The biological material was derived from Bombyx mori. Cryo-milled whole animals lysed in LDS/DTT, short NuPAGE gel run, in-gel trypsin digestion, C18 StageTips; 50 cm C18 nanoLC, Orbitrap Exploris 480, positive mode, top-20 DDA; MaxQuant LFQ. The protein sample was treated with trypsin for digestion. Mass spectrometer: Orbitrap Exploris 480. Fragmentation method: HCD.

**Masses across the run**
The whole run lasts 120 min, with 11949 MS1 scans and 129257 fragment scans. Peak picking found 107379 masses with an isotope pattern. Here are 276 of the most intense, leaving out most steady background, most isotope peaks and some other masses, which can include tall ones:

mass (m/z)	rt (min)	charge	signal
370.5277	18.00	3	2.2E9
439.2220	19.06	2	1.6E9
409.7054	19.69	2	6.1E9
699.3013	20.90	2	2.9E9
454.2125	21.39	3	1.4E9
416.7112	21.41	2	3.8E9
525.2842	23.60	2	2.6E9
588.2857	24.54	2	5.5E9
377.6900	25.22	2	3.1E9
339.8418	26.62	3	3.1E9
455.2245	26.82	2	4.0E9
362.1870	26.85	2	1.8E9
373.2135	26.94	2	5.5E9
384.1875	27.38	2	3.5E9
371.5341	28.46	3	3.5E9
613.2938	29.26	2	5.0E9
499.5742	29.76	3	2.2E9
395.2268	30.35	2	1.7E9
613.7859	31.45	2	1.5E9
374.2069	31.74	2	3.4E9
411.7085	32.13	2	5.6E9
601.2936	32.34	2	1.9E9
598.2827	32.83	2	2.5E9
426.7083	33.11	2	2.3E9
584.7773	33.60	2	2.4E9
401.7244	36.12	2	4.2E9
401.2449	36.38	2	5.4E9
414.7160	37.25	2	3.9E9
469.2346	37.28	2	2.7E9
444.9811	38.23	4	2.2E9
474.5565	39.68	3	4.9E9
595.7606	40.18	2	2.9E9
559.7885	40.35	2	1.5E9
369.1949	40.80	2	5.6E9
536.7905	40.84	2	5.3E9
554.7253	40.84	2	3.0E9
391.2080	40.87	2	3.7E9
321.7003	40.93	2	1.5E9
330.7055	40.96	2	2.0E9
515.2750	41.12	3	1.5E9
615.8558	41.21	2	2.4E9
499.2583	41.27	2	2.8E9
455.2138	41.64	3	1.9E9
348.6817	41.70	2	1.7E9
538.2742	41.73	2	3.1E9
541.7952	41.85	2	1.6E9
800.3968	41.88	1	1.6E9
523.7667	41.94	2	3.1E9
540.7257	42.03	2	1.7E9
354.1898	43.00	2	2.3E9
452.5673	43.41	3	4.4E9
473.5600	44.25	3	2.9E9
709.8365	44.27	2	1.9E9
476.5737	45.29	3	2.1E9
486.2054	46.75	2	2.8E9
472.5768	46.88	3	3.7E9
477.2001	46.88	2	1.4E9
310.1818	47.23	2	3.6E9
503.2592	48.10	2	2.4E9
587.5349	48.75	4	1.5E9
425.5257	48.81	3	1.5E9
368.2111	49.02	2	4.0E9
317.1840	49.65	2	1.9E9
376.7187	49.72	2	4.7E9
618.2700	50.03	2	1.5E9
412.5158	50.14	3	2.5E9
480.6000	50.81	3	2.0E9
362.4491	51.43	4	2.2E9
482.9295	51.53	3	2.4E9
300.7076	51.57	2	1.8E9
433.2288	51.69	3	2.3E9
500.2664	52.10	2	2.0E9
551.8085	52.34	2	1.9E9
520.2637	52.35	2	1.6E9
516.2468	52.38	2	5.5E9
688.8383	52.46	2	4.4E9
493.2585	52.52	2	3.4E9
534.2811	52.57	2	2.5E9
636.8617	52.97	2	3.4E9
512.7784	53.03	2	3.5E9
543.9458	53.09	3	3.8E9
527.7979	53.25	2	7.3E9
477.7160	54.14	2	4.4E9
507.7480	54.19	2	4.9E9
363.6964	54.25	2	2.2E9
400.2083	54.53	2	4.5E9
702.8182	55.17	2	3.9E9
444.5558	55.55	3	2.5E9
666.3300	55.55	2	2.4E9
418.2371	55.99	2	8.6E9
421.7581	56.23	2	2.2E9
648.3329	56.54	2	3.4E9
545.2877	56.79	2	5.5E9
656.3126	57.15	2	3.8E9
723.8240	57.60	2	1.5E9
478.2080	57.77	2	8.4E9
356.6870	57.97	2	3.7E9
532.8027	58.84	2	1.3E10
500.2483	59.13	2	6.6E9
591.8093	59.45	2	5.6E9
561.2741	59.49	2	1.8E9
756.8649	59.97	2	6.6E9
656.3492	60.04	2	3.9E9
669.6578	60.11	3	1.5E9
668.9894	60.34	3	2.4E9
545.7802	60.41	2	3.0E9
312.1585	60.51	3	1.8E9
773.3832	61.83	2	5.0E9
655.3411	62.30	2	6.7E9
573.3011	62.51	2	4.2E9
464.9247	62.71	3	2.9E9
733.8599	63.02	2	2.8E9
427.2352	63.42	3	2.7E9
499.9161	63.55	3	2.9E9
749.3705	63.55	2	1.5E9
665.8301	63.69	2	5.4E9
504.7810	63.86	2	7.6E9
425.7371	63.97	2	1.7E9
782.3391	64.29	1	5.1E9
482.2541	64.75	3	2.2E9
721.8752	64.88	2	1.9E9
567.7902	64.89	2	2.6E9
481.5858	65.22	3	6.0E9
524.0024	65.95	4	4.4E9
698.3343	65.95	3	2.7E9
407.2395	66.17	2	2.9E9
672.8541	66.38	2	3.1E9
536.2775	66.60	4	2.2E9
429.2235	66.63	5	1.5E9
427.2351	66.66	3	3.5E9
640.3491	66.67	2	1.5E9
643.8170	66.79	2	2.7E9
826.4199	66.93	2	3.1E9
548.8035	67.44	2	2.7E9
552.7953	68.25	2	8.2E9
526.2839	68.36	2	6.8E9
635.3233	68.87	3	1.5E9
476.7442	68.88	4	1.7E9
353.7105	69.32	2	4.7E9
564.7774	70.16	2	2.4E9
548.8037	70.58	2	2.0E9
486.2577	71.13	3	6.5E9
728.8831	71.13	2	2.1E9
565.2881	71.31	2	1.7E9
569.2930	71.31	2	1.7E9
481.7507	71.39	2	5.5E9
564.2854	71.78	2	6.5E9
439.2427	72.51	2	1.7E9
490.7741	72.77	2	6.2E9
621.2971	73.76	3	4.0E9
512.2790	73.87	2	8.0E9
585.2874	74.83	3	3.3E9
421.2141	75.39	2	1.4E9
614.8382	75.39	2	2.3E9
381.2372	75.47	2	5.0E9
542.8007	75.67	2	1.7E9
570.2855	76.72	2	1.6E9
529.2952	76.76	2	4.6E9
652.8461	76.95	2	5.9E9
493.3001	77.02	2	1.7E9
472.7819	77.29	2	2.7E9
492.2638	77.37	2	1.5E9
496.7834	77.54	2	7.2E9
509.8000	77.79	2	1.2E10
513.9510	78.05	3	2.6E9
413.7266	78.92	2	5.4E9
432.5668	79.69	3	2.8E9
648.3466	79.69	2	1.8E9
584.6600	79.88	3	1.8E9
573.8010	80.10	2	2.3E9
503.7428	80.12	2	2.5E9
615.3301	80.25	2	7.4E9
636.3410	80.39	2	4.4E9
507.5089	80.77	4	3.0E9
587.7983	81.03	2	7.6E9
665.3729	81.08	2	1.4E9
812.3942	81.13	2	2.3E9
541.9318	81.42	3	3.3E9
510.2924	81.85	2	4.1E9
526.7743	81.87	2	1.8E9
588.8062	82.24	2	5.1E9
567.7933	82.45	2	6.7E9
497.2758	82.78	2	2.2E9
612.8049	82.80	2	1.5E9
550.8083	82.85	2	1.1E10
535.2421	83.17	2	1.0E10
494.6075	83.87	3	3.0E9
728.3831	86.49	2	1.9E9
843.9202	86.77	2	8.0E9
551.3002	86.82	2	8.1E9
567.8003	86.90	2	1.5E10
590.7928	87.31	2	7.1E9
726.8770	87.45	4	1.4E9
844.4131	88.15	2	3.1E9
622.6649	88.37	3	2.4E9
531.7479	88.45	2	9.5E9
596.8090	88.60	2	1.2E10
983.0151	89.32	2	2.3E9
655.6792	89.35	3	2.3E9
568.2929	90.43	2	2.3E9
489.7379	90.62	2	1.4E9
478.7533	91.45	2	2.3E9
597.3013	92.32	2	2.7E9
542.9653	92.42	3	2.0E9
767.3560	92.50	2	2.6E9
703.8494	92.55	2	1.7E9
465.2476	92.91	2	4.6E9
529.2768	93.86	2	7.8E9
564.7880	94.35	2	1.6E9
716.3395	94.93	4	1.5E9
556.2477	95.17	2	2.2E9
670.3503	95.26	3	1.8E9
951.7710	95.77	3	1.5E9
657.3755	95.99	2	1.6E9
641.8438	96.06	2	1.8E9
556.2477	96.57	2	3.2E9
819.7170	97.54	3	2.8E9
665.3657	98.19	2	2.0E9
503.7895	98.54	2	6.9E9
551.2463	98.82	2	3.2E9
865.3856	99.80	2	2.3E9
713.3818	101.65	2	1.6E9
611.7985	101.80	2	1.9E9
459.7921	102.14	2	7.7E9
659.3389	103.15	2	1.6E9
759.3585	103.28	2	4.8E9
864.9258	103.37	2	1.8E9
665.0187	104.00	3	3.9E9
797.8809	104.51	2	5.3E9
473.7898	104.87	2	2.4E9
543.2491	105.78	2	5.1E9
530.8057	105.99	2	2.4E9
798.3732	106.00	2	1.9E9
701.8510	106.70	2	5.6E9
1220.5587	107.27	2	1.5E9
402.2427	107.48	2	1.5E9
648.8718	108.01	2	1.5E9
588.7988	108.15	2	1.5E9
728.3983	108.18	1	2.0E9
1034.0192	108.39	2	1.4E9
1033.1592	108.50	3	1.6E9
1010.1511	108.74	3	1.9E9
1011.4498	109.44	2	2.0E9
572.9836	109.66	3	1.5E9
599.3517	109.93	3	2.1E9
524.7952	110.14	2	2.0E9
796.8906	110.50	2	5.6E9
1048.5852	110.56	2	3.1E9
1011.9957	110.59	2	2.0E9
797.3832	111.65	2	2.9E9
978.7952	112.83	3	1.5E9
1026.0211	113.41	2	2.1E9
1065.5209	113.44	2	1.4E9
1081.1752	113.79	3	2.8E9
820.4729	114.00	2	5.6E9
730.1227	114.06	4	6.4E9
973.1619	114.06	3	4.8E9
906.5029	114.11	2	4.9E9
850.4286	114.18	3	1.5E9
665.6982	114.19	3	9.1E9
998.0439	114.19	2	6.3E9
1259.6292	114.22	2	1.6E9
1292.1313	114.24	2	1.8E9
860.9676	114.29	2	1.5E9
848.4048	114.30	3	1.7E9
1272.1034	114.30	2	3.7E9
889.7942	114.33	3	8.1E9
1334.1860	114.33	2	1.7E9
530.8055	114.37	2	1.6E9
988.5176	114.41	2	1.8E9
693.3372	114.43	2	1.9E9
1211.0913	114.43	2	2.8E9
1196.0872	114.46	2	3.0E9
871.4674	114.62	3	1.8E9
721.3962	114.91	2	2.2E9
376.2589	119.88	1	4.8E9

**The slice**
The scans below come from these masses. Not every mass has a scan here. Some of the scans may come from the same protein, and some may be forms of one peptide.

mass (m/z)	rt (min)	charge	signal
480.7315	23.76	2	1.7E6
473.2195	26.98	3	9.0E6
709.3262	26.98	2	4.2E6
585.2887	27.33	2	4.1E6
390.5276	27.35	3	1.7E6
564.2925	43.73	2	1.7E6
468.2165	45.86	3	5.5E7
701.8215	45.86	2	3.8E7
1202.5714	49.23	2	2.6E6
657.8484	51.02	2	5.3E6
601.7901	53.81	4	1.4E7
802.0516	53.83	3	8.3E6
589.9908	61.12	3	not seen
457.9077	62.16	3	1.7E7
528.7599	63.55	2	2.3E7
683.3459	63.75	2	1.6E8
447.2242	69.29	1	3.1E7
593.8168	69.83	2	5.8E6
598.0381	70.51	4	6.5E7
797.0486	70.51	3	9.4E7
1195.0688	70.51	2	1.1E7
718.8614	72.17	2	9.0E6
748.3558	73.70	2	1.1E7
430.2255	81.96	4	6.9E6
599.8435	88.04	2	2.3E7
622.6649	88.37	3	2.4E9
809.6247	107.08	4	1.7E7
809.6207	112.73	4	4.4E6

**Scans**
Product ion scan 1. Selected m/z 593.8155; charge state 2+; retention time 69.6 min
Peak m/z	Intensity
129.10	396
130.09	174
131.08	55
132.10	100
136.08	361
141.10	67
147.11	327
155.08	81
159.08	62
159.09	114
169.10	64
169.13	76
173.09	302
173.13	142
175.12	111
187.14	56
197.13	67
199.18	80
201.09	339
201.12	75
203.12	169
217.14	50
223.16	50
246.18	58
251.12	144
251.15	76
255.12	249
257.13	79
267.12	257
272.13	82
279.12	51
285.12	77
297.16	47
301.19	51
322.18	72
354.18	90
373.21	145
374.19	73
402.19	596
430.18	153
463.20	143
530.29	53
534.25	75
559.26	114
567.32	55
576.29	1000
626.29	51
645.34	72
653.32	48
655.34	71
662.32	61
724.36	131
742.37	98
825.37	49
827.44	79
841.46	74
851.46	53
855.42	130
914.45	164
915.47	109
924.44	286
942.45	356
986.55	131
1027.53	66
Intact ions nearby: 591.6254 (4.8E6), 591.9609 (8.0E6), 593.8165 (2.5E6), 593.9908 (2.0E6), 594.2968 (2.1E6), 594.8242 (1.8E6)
Ions assigned: y1 +L (132.10); y9 (986.55); b2 +AE (201.09); b3 +A (272.13); b5 +MR (559.26); b8 +PAQ (855.42); b9 +S (942.45); b9-18 (924.44); a2 (173.09); a9 (914.45); int. PAQ (297.16)
Candidate sequences:
* AEAMRPAQSIL 99%

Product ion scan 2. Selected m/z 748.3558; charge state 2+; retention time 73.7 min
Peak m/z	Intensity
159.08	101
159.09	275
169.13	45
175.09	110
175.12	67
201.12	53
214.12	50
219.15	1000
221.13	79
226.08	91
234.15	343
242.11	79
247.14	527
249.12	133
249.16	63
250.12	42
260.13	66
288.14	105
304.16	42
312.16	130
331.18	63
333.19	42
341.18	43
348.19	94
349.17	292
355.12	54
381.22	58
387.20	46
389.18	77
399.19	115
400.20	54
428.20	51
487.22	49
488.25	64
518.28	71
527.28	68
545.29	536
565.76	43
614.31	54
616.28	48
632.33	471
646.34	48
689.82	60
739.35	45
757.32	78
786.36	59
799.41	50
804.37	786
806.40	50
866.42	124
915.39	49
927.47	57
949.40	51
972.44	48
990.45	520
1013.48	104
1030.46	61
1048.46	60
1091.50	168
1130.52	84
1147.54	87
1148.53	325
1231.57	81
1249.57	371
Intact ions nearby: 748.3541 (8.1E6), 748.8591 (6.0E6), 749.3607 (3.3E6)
Ions assigned: y2 +SK (234.15); y3 +D (349.17); y5 +PV (545.29); y6 +S (632.33); y8 +GD (804.37); y9 +W (990.45); y10 +T (1091.50); y11 +G (1148.53); y12 +T (1249.57); b2 +VF (247.14); b3 +T (348.19); b11 (1147.54); y5-18 (527.28); y6-18 (614.31); y8-18 (786.36); y9-18 (972.44); y9-17^2 (487.22); y11-18 (1130.52); y11-18^2 (565.76); y12-18 (1231.57); y12-18^2 (616.28); y13-18^2 (689.82); b4-18 (387.20); b5-18 (488.25); b10-18 (1030.46); a2 (219.15); p-18^2 (739.35); int. TG (159.08); int. FT-28 (221.13); int. TGT-18 (242.11); int. FT (249.12); int. TGT (260.13); int. TW (288.14); int. PVD (312.16); int. DSPV (399.19); W immonium (159.09)
Candidate sequences:
* VFTGTWGDSPVDSK 99%

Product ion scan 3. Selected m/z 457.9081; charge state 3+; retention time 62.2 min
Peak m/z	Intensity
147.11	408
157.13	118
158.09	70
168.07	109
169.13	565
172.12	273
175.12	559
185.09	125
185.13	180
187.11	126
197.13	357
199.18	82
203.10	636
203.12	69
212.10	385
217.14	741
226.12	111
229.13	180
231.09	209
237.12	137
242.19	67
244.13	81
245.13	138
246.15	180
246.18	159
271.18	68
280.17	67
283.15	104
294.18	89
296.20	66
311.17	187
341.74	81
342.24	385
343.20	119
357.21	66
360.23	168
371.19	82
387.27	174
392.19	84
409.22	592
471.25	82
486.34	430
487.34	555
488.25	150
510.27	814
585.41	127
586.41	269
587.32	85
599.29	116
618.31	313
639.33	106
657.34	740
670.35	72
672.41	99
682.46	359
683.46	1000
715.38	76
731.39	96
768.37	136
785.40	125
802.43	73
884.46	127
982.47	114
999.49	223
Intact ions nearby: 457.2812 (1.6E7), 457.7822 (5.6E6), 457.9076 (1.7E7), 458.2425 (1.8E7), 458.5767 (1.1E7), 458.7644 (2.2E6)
Ions assigned: y1 +R (175.12); y2 +A (246.15); y3 +Y (409.22); y4 +T (510.27); y5 +F (657.34); y6 +Q (785.40); y7 +V (884.46); y8 +D (999.49); b2 +MI (245.13); b4 +KD (488.25); b5 +V (587.32); b6 +Q (715.38); y1-17 (158.09); y2-17 (229.13); y3-17 (392.19); y5-18 (639.33); y6-17 (768.37); y8-17 (982.47); a2 (217.14); int. KDV (343.20); int. IKD (357.21); int. KDVQ (471.25)
Candidate sequences:
* MIKDVQFTYAR 99%

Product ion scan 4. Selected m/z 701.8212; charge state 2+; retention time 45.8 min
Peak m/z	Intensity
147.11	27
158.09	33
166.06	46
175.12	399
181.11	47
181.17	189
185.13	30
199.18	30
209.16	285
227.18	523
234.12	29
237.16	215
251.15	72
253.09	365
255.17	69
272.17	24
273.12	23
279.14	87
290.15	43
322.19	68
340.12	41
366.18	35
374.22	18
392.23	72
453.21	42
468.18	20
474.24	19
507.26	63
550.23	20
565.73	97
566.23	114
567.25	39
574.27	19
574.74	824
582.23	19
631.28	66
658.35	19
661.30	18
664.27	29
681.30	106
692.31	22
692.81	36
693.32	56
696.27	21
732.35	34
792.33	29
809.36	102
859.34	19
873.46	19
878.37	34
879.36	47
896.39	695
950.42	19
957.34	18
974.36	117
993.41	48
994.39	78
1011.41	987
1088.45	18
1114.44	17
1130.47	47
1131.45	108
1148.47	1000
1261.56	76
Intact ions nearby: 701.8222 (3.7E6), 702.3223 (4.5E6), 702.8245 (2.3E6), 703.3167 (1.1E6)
Ions assigned: y1 +R (175.12); y2 +D (290.15); y3 +Y (453.21); y4 +N (567.25); y5 +N (681.30); y6 +Q (809.36); y7 +S (896.39); y8 +D (1011.41); y9 +H (1148.47); y9^2 (574.74); y10 +I (1261.56); y10^2 (631.28); b2 +[Formyl]-II (255.17); b3 +H (392.23); b4 +D (507.26); y1-17 (158.09); y2-17 (273.12); y4-17 (550.23); y5-17 (664.27); y6-17 (792.33); y7-18 (878.37); y7-17 (879.36); y8-18 (993.41); y8-17 (994.39); y9-18 (1130.47); y9-17 (1131.45); y9-18^2 (565.73); y9-17^2 (566.23); b2-18 (237.16); b3-18 (374.22); a2 (227.18); int. IH (251.15); int. HD (253.09); int. HDS (340.12); int. IHD (366.18); int. HDSQ (468.18)
Candidate sequences:
* [Formyl]-IIHDSQNNYDR 90%

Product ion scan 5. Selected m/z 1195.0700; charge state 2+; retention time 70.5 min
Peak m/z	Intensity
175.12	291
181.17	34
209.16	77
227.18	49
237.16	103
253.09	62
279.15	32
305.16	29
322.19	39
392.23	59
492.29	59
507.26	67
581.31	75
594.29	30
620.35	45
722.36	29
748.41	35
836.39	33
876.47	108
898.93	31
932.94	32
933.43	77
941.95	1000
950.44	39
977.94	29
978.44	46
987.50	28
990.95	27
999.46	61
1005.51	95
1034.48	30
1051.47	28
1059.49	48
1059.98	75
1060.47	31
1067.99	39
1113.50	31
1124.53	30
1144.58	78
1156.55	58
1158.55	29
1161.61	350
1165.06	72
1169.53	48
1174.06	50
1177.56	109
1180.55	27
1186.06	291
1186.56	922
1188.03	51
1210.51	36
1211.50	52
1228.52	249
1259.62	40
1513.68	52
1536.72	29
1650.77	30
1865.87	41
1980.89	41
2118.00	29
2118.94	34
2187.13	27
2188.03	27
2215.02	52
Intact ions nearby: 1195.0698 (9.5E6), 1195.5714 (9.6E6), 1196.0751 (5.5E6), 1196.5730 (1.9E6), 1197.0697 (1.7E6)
Against scan 4, the neutral mass is about 986.50 Da heavier. Recurring here: scan 4's b3, b4 and y1. Shifted by that mass, divided by the ion's charge: that scan's y9^2 to 1067.99 (y17^2 here), y10^2 to 1124.53 (y18^2 here).
Ions assigned: y1 +R (175.12); y2 +F (322.19); y4 +GL (492.29); y5 +Q (620.35); y6 +Q (748.41); y7 +Q (876.47); y8 +E (1005.51); y9 +R (1161.61); y9^2 (581.31); y15^2 (941.95); y16^2 +D (999.46); y17^2 +H (1067.99); y18^2 +I (1124.53); b3 +[Formyl]-IIH (392.23); b4 +D (507.26); b5 +S (594.29); b6 +Q (722.36); b7 +N (836.39); b8 +N (950.44); b9 +Y (1113.50); b10 +D (1228.52); b12 +RE (1513.68); b16^2 (977.94); b17^2 +L (1034.48); b18 +F (2215.02); y2-17 (305.16); y8-18 (987.50); y9-17 (1144.58); y10-17 (1259.62); y12-17 (1536.72); y13-17 (1650.77); y15-17 (1865.87); y15-18^2 (932.94); y15-17^2 (933.43); y16-17 (1980.89); y16-17^2 (990.95); b2-18 (237.16); b10-18 (1210.51); b10-17 (1211.50); a2 (227.18); p-18^2 (1186.06); p-17^2 (1186.56); int. HD (253.09); b16^2 iso1 (978.44)
Candidate sequences:
* [Formyl]-IIHDSQNNYDREQQQGLFR 55%

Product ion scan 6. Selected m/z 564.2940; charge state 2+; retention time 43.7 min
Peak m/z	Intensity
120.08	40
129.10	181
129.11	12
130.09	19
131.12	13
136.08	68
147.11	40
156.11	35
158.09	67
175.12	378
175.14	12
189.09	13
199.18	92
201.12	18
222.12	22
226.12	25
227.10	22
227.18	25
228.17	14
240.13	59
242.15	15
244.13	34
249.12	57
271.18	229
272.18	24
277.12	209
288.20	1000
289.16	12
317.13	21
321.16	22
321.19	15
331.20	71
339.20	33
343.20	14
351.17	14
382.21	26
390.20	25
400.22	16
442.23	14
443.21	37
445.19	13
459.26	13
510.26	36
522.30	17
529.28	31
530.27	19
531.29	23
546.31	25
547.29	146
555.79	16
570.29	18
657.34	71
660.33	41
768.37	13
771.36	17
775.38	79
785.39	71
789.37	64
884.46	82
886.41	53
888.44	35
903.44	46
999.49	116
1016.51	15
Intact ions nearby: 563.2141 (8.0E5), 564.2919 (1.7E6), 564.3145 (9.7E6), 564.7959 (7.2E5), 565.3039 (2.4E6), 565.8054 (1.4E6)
Against scan 3, this peptide measures about 244.13 Da lighter. The peaks in common include that scan's y1, y4, y5, y6, y7 and y8. Shifted by that mass: that scan's b4 to 244.13 (b2 here).
Ions assigned: y1 +R (175.12); y4 +TYA (510.26); y5 +F (657.34); y6 +Q (785.39); y7 +V (884.46); y8 +D (999.49); b2 +KD (244.13); b3 +V (343.20); y1-17 (158.09); y6-17 (768.37); b2-18 (226.12); b2-17 (227.10); p-17^2 (555.79); F immonium (120.08); R immonium (129.11); Y immonium (136.08)
Candidate sequences:
* KDVQFTYAR 99%

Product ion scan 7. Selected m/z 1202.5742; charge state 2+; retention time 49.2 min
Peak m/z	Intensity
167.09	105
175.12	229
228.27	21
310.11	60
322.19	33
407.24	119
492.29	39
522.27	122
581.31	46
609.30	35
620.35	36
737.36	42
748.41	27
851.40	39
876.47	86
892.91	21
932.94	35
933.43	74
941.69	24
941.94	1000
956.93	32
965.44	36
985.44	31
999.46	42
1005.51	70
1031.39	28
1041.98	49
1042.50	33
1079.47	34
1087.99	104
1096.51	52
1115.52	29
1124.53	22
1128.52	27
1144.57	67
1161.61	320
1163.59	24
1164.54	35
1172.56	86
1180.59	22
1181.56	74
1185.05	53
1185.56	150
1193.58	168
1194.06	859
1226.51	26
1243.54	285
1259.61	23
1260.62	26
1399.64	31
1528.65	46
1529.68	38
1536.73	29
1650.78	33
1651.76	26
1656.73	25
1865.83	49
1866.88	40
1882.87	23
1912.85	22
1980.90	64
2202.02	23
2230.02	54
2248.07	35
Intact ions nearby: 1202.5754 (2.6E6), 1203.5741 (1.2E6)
Ions assigned: y1 +R (175.12); y2 +F (322.19); y4 +GL (492.29); y5 +Q (620.35); y6 +Q (748.41); y7 +Q (876.47); y8 +E (1005.51); y9 +R (1161.61); y9^2 (581.31); y15 (1882.87); y15^2 (941.94); y16^2 +D (999.46); y18 +IH (2248.07); y18^2 (1124.53); b3 +[Carbamyl]-IIH (407.24); b4 +D (522.27); b5 +S (609.30); b6 +Q (737.36); b7 +N (851.40); b8 +N (965.44); b9 +Y (1128.52); b10 +D (1243.54); b11 +R (1399.64); b13 +EQ (1656.73); b14^2 +Q (892.91); b15 +Q (1912.85); b15^2 (956.93); b16^2 +G (985.44); b17^2 +L (1041.98); b18 +F (2230.02); b18^2 (1115.52); y9-17 (1144.57); y10-17 (1259.61); y12-17 (1536.73); y13-17 (1650.78); y15-17 (1865.83); y15-18^2 (932.94); y15-17^2 (933.43); y16-17 (1980.90); b10-17 (1226.51); p-18^2 (1193.58); p-17^2 (1194.06); y10-17 iso1 (1260.62)
Candidate sequences:
* [Carbamyl]-IIHDSQNNYDREQQQGLFR 60%

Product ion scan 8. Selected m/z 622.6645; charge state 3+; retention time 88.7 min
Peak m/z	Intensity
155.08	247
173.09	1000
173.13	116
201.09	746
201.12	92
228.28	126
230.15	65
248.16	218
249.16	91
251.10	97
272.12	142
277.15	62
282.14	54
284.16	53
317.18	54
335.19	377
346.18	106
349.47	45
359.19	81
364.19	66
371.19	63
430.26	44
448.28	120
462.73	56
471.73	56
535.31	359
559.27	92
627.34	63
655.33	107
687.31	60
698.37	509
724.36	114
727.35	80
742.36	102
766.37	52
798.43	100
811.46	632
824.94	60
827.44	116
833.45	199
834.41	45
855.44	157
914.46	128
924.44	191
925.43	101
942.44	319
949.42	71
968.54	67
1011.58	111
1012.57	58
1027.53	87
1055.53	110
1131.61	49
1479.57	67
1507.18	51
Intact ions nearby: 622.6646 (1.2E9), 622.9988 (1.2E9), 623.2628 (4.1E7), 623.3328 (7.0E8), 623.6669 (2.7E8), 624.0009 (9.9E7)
Against scan 1, this peptide measures about 679.36 Da heavier. Shared peaks include scan 1's b2, b3, b5 and b9. Moved by the same mass: that scan's y1 to 811.46 (y7 here).
Ions assigned: y2 +TK (248.16); y3 +S (335.19); y4 +L (448.28); y5 +S (535.31); y6 +Y (698.37); y7 +L (811.46); y9 +SI (1011.58); y15^2 (833.45); b2 +AE (201.09); b3 +A (272.12); b5 +MR (559.27); b7 +PA (727.35); b9 +QS (942.44); b9^2 (471.73); b10 +I (1055.53); y2-18 (230.15); y3-18 (317.18); y4-18 (430.26); y15-17^2 (824.94); b9-18 (924.44); b9-17 (925.43); b9-18^2 (462.73); a2 (173.09); a10 (1027.53); int. SI-28 (173.13); int. SI (201.12); int. LY-28 (249.16); int. YS (251.10); int. LY (277.15); int. LYS-18 (346.18); int. AMR (359.19); int. LYS (364.19)
Candidate sequences:
* AEAMRPAQSILYSLSTK 99%

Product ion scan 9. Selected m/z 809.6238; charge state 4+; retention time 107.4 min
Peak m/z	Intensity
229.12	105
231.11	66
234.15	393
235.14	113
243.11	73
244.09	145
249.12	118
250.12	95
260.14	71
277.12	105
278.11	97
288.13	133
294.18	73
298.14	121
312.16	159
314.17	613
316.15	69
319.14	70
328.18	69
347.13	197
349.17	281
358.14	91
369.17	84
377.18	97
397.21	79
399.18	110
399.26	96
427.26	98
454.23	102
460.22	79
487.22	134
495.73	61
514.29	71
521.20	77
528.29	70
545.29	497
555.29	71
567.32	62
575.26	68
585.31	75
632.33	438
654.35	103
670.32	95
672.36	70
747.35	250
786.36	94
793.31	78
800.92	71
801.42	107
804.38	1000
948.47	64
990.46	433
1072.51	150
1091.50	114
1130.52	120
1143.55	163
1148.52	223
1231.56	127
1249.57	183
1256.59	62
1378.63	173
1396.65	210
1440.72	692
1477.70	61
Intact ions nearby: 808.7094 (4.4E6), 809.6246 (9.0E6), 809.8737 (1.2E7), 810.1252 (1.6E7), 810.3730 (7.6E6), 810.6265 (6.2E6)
Compared with scan 2, this peptide measures about 1739.77 Da heavier. Shared peaks include scan 2's y3, y5, y6, y8, y9, y10, y11 and y12.
Ions assigned: y2 +SK (234.15); y3 +D (349.17); y5 +PV (545.29); y6 +S (632.33); y7 +D (747.35); y8 +G (804.38); y9 +W (990.46); y9^2 (495.73); y10 +T (1091.50); y11 +G (1148.52); y12 +T (1249.57); y13 +F (1396.65); b3 +VVD (314.17); b4 +L (427.26); b5 +S (514.29); b7 +AS (672.36); b9 +FE (948.47); y8-18 (786.36); y9-17^2 (487.22); y11-18 (1130.52); y12-18 (1231.56); y13-18 (1378.63); y14-18 (1477.70); b6-18 (567.32); b7-18 (654.35); b8-18 (801.42); int. DL (229.12); int. FT-18 (231.11); int. QN (243.11); int. QD (244.09); int. FT (249.12); int. NY-28 (250.12); int. FE (277.12); int. NY (278.11); int. TW (288.13); int. DLS-18 (298.14); int. PVD (312.16); int. DLS (316.15); int. DQN (358.14); int. NYV (377.18); int. DQNY (521.20)
Candidate sequences:
* VVDLSASFEGSQDQNYVFTGTWGDSPVDSK 99%

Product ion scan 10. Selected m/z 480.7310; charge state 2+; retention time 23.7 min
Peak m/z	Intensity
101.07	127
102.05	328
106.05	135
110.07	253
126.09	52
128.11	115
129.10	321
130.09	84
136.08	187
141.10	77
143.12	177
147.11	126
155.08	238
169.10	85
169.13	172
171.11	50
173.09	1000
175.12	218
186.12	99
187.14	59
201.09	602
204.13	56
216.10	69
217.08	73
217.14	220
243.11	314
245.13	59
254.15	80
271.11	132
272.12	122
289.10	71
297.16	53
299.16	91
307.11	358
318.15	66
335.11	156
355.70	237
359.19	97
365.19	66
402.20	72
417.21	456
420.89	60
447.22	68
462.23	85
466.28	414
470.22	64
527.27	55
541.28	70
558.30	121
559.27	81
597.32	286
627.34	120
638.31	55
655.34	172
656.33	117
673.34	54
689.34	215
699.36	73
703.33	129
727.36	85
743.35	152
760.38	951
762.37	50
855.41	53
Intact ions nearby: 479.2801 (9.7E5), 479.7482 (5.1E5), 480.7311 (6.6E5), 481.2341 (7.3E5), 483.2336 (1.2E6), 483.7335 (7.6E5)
Compared with scan 1, this peptide measures about 226.17 Da lighter. Shared peaks include scan 1's b2, b3, b5 and b8. Moved by the same mass: that scan's y9 to 760.38 (y7 here).
Ions assigned: y1 +S (106.05); y4 +PAQ (402.20); y5 +R (558.30); y6 +M (689.34); y7 +A (760.38); b2 +AE (201.09); b3 +A (272.12); b5 +MR (559.27); b6 +P (656.33); b7 +A (727.36); b8 +Q (855.41); y2-18 (216.10); y2-17 (217.08); y5-17 (541.28); y7-17 (743.35); b6-18 (638.31); a2 (173.09); a7 (699.36); int. PAQ (297.16); int. AMR (359.19); Q immonium (101.07); E immonium (102.05)
Candidate sequences:
* AEAMRPAQS 99%

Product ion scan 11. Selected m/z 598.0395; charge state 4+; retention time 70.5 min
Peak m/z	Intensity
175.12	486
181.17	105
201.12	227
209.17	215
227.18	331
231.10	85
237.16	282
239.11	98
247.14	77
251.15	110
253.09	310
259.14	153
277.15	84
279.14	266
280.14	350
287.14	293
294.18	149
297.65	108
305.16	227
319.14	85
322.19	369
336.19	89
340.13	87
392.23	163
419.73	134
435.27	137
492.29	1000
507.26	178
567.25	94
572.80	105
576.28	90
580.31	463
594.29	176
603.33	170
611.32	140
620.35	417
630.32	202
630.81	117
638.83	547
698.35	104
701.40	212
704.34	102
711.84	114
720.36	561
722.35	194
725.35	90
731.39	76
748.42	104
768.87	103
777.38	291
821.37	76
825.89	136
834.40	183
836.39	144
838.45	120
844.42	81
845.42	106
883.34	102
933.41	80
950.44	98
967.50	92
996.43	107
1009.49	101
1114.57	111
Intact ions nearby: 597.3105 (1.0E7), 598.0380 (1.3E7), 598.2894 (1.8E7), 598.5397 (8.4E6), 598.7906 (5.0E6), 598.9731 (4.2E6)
Against scan 4, the neutral mass is about 986.50 Da heavier. Shared peaks include scan 4's b3, b4 and y1.
Ions assigned: y1 +R (175.12); y2 +F (322.19); y3 +L (435.27); y4 +G (492.29); y5 +Q (620.35); y6 +Q (748.42); y10^2 (638.83); y11^2 +Y (720.36); y12^2 +N (777.38); y13^2 +N (834.40); b3 +[Formyl]-IIH (392.23); b4 +D (507.26); b5 +S (594.29); b5^2 (297.65); b6 +Q (722.35); b7 +N (836.39); b8 +N (950.44); b13^2 (821.37); y5-17 (603.33); y6-17 (731.39); y9-17^2 (572.80); y11-17^2 (711.84); y12-17^2 (768.87); y13-17^2 (825.89); b2-18 (237.16); b5-18 (576.28); b6-18 (704.34); b8-17 (933.41); a2 (227.18); int. IH (251.15); int. HD (253.09); int. HDS (340.13)
Candidate sequences:
* [Formyl]-IIHDSQNNYDREQQQGLFR 90%

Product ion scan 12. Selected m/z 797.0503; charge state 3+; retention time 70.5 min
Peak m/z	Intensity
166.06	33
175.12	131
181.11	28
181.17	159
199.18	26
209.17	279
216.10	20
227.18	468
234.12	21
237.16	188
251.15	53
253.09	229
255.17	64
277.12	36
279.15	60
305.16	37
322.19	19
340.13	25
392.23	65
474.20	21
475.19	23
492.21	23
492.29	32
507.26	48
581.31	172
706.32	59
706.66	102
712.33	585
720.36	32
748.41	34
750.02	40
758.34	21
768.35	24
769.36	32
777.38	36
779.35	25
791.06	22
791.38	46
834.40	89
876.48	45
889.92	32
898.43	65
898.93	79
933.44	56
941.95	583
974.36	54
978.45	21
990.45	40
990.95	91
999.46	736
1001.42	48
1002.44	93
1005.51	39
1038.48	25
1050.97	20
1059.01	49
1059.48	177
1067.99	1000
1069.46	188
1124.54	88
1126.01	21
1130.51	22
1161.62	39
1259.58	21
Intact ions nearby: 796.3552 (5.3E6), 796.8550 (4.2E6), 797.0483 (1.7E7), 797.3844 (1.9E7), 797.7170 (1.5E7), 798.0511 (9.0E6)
The same neutral mass as scan 11, at another charge and at about the same time. The peaks in common include that scan's b4, y1, y2, y4, y6, y11^2, y12^2 and y13^2.
Ions assigned: y1 +R (175.12); y2 +F (322.19); y4 +GL (492.29); y6 +QQ (748.41); y7 +Q (876.48); y8 +E (1005.51); y9 +R (1161.62); y9^2 (581.31); y11^2 +YD (720.36); y12^2 +N (777.38); y13^2 +N (834.40); y14^2 +Q (898.43); y15^2 +S (941.95); y16^2 +D (999.46); y17^2 +H (1067.99); y17^3 (712.33); y18^2 +I (1124.54); y18^3 (750.02); b2 +[Formyl]-II (255.17); b3 +H (392.23); b4 +D (507.26); y2-17 (305.16); y14-17^2 (889.92); y15-17^2 (933.44); y16-18^2 (990.45); y16-17^2 (990.95); y17-17^2 (1059.48); b2-18 (237.16); a2 (227.18); p-18^3 (791.06); p-17^3 (791.38); int. SQ (216.10); int. IH (251.15); int. HD (253.09); int. HDS (340.13); y14^2 iso1 (898.93)
Candidate sequences:
* [Formyl]-IIHDSQNNYDREQQQGLFR 80%

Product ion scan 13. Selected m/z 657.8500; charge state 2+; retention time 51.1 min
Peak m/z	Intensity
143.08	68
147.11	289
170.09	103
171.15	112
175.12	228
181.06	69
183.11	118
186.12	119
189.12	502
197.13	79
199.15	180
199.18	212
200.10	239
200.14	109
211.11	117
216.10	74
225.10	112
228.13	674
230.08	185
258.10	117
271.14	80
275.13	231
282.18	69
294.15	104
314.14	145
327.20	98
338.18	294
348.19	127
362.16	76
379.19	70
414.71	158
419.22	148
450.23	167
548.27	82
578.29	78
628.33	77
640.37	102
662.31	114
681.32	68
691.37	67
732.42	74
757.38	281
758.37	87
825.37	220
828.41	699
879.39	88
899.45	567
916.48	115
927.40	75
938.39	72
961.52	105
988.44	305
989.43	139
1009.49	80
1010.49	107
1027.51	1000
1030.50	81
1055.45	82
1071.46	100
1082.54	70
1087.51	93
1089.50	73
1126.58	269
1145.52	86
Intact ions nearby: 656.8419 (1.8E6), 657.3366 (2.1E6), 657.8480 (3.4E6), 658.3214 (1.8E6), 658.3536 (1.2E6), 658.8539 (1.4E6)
Ions assigned: y2 +VA (189.12); b5 (628.33); b6 +E (757.38); b6^2 (379.19); b7 +A (828.41); b7^2 (414.71); b8 +A (899.45); b8^2 (450.23); b9 +Q (1027.51); b10 +V (1126.58); b9-18 (1009.49); b9-17 (1010.49); int. AAQ (271.14); int. QVV (327.20)
Candidate sequences:
* KIQEEEAAQVVA 99%

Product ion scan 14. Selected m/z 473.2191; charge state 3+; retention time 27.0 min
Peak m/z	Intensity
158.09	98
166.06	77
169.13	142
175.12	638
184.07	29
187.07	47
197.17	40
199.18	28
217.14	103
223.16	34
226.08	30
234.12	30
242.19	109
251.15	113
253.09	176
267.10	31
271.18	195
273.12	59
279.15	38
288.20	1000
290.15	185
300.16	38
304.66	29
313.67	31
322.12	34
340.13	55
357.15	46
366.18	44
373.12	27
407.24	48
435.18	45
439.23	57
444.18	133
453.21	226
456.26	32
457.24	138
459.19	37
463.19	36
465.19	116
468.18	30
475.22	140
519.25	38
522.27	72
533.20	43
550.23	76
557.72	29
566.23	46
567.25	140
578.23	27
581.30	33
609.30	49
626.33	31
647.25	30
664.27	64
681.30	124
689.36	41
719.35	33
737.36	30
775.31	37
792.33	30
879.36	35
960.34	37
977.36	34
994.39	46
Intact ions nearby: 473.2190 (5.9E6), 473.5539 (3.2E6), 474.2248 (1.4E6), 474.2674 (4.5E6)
Against scan 4, this peptide measures about 15.01 Da heavier. Shared peaks include scan 4's y1, y2, y3, y4 and y5. Moved by the same mass: that scan's b3 to 407.24, b4 to 522.27.
Ions assigned: y1 +R (175.12); y2 +D (290.15); y3 +Y (453.21); y4 +N (567.25); y5 +N (681.30); b3 +[Carbamyl]-IIH (407.24); b4 +D (522.27); b5 +S (609.30); b6 +Q (737.36); y1-17 (158.09); y2-17 (273.12); y4-17 (550.23); y5-17 (664.27); y6-17 (792.33); y7-17 (879.36); y8-17 (994.39); y9-17^2 (566.23); b6-18 (719.35); a2 (242.19); int. HDS-18 (322.12); int. HDS (340.13); int. QNN (357.15); int. IHD (366.18); int. SQNN (444.18); int. HDSQ (468.18)
Candidate sequences:
* [Carbamyl]-IIHDSQNNYDR 90%

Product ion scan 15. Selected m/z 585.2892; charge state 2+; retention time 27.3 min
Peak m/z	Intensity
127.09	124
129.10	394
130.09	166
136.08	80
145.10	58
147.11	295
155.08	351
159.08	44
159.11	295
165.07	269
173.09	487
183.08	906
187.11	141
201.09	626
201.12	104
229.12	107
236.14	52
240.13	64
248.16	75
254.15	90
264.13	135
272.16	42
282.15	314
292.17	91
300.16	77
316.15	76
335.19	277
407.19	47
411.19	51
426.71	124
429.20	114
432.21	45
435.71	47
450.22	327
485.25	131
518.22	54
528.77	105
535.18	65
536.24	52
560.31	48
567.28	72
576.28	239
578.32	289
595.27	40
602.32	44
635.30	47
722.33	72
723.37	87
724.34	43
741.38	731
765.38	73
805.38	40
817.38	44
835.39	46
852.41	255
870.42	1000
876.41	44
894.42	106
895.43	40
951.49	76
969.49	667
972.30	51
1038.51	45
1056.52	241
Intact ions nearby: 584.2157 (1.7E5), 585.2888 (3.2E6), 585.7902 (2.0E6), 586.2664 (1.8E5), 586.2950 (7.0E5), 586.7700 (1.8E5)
Ions assigned: y1 +K (147.11); y2 +T (248.16); y3 +S (335.19); y4 +D (450.22); y5 +K (578.32); y6 +Y (741.38); y7 +E (870.42); y7^2 (435.71); y8 +V (969.49); y8^2 (485.25); y9 +S (1056.52); y9^2 (528.77); b2 +[Acetyl]-AS (201.09); b3 +V (300.16); b4 +E (429.20); b7 +YKD (835.39); y1-18 (129.10); y1-17 (130.09); y4-18 (432.21); y5-18 (560.31); y6-18 (723.37); y7-18 (852.41); y7-18^2 (426.71); y8-18 (951.49); y9-18 (1038.51); b2-18 (183.08); b3-18 (282.15); b4-18 (411.19); b7-18 (817.38); a2 (173.09); a3 (272.16); p-18^2 (576.28); int. SV-28 (159.11); int. SV (187.11); int. VE-28 (201.12); int. VE (229.12); int. YK (292.17); int. SVE (316.15); int. YKD (407.19); int. EYKD (536.24); Y immonium (136.08)
Candidate sequences:
* [Acetyl]-ASVEYKDSTK 85%

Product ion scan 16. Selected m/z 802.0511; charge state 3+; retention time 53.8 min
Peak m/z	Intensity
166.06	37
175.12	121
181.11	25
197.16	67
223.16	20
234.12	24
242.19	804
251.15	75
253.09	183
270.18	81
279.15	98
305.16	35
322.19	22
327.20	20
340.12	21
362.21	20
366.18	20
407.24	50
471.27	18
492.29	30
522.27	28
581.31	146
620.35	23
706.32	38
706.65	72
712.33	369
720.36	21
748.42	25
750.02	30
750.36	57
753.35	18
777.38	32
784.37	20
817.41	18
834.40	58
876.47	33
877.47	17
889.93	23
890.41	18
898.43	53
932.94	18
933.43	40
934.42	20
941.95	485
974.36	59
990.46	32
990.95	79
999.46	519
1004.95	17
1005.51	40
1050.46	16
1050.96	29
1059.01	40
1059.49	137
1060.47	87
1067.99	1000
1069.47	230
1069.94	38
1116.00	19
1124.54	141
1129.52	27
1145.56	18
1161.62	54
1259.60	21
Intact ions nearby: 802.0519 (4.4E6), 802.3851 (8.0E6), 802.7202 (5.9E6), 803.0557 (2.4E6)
Against scan 14, this peptide measures about 986.50 Da heavier. Recurring here: scan 14's b3, b4 and y1.
Ions assigned: y1 +R (175.12); y2 +F (322.19); y4 +GL (492.29); y5 +Q (620.35); y6 +Q (748.42); y7 +Q (876.47); y8 +E (1005.51); y9 +R (1161.62); y9^2 (581.31); y11^2 +YD (720.36); y12^2 +N (777.38); y13^2 +N (834.40); y14^2 +Q (898.43); y15^2 +S (941.95); y16^2 +D (999.46); y17^2 +H (1067.99); y17^3 (712.33); y18^2 +I (1124.54); y18^3 (750.02); b2 +[Carbamyl]-II (270.18); b3 +H (407.24); b4 +D (522.27); y2-17 (305.16); y15-18^2 (932.94); y15-17^2 (933.43); y16-18^2 (990.46); y16-17^2 (990.95); y17-17^2 (1059.49); a2 (242.19); int. IH-28 (223.16); int. IH (251.15); int. HD (253.09); int. HDS (340.12); int. IHD (366.18); y18^3 iso1 (750.36)
Candidate sequences:
* [Carbamyl]-IIHDSQNNYDREQQQGLFR 80%

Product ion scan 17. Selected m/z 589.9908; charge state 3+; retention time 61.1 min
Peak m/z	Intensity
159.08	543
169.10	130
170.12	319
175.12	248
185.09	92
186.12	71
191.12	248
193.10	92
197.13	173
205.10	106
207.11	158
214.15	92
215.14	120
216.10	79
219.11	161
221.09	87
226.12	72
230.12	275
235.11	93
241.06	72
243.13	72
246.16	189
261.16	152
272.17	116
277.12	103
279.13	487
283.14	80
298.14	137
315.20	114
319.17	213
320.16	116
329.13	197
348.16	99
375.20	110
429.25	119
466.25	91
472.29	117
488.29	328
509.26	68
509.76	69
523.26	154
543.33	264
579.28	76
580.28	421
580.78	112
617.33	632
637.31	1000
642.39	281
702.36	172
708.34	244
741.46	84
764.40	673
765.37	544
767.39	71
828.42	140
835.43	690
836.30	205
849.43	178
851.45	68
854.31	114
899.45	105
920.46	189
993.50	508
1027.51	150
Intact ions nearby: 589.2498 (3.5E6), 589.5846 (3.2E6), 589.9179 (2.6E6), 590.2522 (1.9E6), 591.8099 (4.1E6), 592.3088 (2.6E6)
Ions assigned: no ion series assigned
Candidate sequences: no peptide assigned

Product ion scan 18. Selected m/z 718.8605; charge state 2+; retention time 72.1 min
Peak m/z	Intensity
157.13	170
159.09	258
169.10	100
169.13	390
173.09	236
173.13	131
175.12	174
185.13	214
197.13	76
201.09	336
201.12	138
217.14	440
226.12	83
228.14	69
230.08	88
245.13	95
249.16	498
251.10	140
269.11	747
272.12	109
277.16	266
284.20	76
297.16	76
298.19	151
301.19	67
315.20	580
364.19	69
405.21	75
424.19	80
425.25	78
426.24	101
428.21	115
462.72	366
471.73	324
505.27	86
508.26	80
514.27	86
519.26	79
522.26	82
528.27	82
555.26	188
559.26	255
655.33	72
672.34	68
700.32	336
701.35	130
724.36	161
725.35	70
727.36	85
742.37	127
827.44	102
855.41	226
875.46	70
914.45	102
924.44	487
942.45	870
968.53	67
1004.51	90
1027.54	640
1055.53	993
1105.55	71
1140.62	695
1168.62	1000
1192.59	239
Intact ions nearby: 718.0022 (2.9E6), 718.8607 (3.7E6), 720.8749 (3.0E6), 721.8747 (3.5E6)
Relative to scan 1, the neutral mass is about 250.09 Da heavier. Recurring here: that scan's b2, b3, b5, b8 and b9.
Ions assigned: y2 +YS (269.11); b2 +AE (201.09); b3 +A (272.12); b5 +MR (559.26); b7 +PA (727.36); b8 +Q (855.41); b8^2 (428.21); b9 +S (942.45); b9^2 (471.73); b10 +I (1055.53); b10^2 (528.27); b11 +L (1168.62); y2-18 (251.10); y3-18 (364.19); b9-18 (924.44); b9-18^2 (462.72); b10-18^2 (519.26); a2 (173.09); a9 (914.45); a10 (1027.54); a11 (1140.62); int. PA (169.10); int. SI-28 (173.13); int. SI (201.12); int. LY-28 (249.16); int. LY (277.16); int. PAQ (297.16)
Candidate sequences:
* AEAMRPAQSILYS 99%

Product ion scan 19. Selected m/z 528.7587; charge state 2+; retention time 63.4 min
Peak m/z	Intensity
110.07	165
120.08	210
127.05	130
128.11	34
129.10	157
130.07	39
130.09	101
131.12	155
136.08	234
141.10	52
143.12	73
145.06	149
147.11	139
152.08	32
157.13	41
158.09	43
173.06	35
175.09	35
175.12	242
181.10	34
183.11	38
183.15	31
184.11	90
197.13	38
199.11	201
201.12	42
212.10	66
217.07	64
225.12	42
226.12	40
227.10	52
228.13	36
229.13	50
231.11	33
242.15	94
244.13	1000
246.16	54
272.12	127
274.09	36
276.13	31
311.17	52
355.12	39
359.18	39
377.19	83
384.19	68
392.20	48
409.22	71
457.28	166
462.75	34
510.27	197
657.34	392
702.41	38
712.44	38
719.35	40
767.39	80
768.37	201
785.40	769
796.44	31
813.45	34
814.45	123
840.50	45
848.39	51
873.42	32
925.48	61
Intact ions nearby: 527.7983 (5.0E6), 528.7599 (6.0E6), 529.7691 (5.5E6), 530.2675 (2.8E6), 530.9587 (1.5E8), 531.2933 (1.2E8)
Compared with scan 6, this peptide measures about 71.07 Da lighter. The peaks in common include scan 6's y1, y4, y5 and y6. Moved by the same mass: scan 6's b2 to 173.06 (b1 here), b3 to 272.12 (b2 here).
Ions assigned: y1 +R (175.12); y2 +A (246.16); y3 +Y (409.22); y4 +T (510.27); y5 +F (657.34); y6 +Q (785.40); b1 +[Carbamidomethyl]-D (173.06); b2 +V (272.12); y1-17 (158.09); y2-17 (229.13); y3-17 (392.20); y6-18 (767.39); y6-17 (768.37); y6-18^2 (384.19); a1 (145.06); a2 (244.13); int. VQ (228.13); int. QF (276.13); F immonium (120.08); Y immonium (136.08)
Candidate sequences:
* [Carbamidomethyl]-DVQFTYAR 70%
* D[Carbamidomethyl]VQFTYAR 15%
Positional isomers that this scan does not fully resolve.

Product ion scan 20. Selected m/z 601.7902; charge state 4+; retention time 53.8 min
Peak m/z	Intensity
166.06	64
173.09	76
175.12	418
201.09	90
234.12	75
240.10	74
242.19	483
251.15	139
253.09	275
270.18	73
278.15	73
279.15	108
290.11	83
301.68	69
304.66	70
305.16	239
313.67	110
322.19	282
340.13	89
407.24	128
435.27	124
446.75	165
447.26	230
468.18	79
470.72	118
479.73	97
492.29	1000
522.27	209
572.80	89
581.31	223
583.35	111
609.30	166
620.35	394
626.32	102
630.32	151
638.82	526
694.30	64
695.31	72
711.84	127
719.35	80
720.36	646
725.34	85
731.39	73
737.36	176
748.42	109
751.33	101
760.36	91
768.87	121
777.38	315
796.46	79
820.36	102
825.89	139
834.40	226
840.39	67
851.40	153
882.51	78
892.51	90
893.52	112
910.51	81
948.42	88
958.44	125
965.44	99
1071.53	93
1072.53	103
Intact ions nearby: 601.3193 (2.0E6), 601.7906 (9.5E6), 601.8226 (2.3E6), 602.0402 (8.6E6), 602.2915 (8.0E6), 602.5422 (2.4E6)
Against scan 14, this peptide measures about 986.50 Da heavier. Shared peaks include scan 14's b3, b4, b5, b6 and y1.
Ions assigned: y1 +R (175.12); y2 +F (322.19); y3 +L (435.27); y4 +G (492.29); y5 +Q (620.35); y9^2 (581.31); y10^2 +D (638.82); y11^2 +Y (720.36); y12^2 +N (777.38); y13^2 +N (834.40); b2 +[Carbamyl]-II (270.18); b3 +H (407.24); b4 +D (522.27); b5 +S (609.30); b6 +Q (737.36); b7 +N (851.40); b8 +N (965.44); y2-17 (305.16); y6-17 (731.39); y9-17^2 (572.80); y10-17^2 (630.32); y11-17^2 (711.84); y12-17^2 (768.87); y13-17^2 (825.89); b6-18 (719.35); b8-17 (948.42); b13-17^2 (820.36); a2 (242.19); int. IH (251.15); int. HD (253.09); int. HDS (340.13); int. HDSQ (468.18)
Candidate sequences:
* [Carbamyl]-IIHDSQNNYDREQQQGLFR 90%

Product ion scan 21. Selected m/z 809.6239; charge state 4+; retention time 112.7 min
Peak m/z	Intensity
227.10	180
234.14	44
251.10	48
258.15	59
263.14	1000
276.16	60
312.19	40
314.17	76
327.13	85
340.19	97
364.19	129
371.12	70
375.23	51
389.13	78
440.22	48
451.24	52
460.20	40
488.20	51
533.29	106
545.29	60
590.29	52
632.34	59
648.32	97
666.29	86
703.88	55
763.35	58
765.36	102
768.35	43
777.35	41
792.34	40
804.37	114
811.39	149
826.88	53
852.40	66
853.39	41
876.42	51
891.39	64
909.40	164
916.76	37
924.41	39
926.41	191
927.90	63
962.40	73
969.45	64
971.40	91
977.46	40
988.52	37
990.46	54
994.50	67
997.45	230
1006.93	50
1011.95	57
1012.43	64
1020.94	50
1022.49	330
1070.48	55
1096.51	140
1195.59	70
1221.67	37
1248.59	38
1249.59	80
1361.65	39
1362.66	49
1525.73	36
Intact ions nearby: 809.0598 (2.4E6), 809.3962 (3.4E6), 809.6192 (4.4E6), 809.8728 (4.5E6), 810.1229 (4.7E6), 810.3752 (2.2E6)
Same precursor as scan 9, but 5 min later. The peaks in common include that scan's b3, y2, y5, y6, y8, y9 and y12.
Ions assigned: y2 +SK (234.14); y5 +PVD (545.29); y6 +S (632.34); y8 +GD (804.37); y9 +W (990.46); y12 +TGT (1249.59); b3 +VVD (314.17)
Candidate sequences:
* VVDLSASFEGSQDQNYVFTGTWGDSPVDSK 60%

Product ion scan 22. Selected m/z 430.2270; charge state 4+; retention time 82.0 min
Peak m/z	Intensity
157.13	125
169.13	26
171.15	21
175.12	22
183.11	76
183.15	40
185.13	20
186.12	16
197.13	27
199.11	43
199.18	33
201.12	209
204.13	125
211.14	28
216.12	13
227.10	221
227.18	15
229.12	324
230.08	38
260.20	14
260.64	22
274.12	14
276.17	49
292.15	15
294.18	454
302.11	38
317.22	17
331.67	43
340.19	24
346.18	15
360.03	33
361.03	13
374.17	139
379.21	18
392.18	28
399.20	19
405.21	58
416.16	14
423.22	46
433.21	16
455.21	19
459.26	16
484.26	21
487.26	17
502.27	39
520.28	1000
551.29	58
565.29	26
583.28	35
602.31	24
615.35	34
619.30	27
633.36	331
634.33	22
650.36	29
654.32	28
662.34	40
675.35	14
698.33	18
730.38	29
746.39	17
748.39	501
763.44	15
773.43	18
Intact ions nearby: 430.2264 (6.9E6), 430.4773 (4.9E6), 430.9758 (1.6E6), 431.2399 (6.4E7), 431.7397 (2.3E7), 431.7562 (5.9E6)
Ions assigned: y2 +FK (294.18); y3^2 +H (216.12); y5 +GM (619.30); b2 +AL (185.13); y2-18 (276.17); a2 (157.13)
Candidate sequences:
* ALQSDLRAPFGMHFK 90%

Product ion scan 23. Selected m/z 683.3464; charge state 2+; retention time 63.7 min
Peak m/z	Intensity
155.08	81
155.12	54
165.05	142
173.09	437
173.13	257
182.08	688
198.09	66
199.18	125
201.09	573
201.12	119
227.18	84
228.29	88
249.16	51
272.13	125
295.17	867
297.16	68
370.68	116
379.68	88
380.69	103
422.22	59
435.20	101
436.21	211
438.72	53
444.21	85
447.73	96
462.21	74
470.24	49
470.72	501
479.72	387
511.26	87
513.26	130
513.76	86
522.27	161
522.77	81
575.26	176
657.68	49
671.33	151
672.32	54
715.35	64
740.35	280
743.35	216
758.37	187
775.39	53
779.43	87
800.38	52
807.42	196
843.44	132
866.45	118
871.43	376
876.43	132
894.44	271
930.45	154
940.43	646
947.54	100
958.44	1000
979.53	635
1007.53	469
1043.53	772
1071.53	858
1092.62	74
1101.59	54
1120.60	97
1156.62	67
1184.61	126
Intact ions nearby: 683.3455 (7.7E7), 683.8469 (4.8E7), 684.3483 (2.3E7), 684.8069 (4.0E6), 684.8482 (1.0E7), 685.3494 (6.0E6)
Against scan 18, this peptide measures about 71.03 Da lighter. Shared peaks include that scan's b2 and b3. Moved by the same mass, divided by the ion's charge: scan 18's b9^2 to 436.21 (b8^2 here).
Ions assigned: y1 +Y (182.08); y2 +L (295.17); y8 (947.54); b2 +AE (201.09); b3 +A (272.13); b5 +M[Oxidation]R (575.26); b7 +PA (743.35); b8^2 +Q (436.21); b9 +S (958.44); b9^2 (479.72); b10 +I (1071.53); b11 +L (1184.61); b5-64 (511.26); b9-64 (894.44); b9-18 (940.43); b9-18^2 (470.72); b10-64 (1007.53); a2 (173.09); a9 (930.45); a10 (1043.53); a11 (1156.62); int. SI-28 (173.13); int. IL-28 (199.18); int. SI (201.12); int. IL (227.18); int. PAQ (297.16)
Candidate sequences:
* AEAM[Oxidation]RPAQSILY 99%

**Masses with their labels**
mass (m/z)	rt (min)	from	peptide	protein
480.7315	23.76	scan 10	AEAMRPAQS	a variant or close relative of VG
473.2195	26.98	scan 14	[Carbamyl]-IIHDSQNNYDR	a variant or close relative of VG
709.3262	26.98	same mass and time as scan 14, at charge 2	[Carbamyl]-IIHDSQNNYDR	a variant or close relative of VG
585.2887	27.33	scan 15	[Acetyl]-ASVEYKDSTK	a variant or close relative of VG
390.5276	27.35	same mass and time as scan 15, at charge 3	[Acetyl]-ASVEYKDSTK	a variant or close relative of VG
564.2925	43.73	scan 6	KDVQFTYAR	a variant or close relative of VG
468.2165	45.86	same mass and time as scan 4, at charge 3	[Formyl]-IIHDSQNNYDR	a variant or close relative of VG
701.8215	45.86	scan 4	[Formyl]-IIHDSQNNYDR	a variant or close relative of VG
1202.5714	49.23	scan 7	[Carbamyl]-IIHDSQNNYDREQQQGLFR (uncertain)	a variant or close relative of VG, if the peptide is right
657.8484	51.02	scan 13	KIQEEEAAQVVA	a variant or close relative of VG
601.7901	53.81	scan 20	[Carbamyl]-IIHDSQNNYDREQQQGLFR	a variant or close relative of VG
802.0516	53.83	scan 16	[Carbamyl]-IIHDSQNNYDREQQQGLFR (uncertain)	a variant or close relative of VG, if the peptide is right
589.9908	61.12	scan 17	not assigned	-
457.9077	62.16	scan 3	MIKDVQFTYAR	a variant or close relative of VG
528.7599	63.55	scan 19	[Carbamidomethyl]-DVQFTYAR (site uncertain)	a variant or close relative of VG
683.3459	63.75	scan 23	AEAM[Oxidation]RPAQSILY	a variant or close relative of VG
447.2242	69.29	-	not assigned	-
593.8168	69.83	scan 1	AEAMRPAQSIL	a variant or close relative of VG
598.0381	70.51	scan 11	[Formyl]-IIHDSQNNYDREQQQGLFR	a variant or close relative of VG
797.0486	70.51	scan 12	[Formyl]-IIHDSQNNYDREQQQGLFR (uncertain)	a variant or close relative of VG, if the peptide is right
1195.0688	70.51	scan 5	[Formyl]-IIHDSQNNYDREQQQGLFR (uncertain)	a variant or close relative of VG, if the peptide is right
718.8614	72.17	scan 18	AEAMRPAQSILYS	a variant or close relative of VG
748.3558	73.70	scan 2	VFTGTWGDSPVDSK	a variant or close relative of VG
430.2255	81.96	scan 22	ALQSDLRAPFGMHFK	a variant or close relative of VG
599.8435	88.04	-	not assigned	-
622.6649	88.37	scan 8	AEAMRPAQSILYSLSTK	a variant or close relative of VG
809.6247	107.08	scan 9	VVDLSASFEGSQDQNYVFTGTWGDSPVDSK	a variant or close relative of VG
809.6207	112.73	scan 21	VVDLSASFEGSQDQNYVFTGTWGDSPVDSK (uncertain)	a variant or close relative of VG, if the peptide is right

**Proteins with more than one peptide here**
- Scans 1, 2, 3, 4, 6, 8, 9, 10, 11, 13, 14, 15, 18, 19, 20, 22 and 23: 15 peptides of Vitellogenin (VG, Q27309) or of its close relatives. Scans 5, 7, 12, 16 and 21 may belong here too.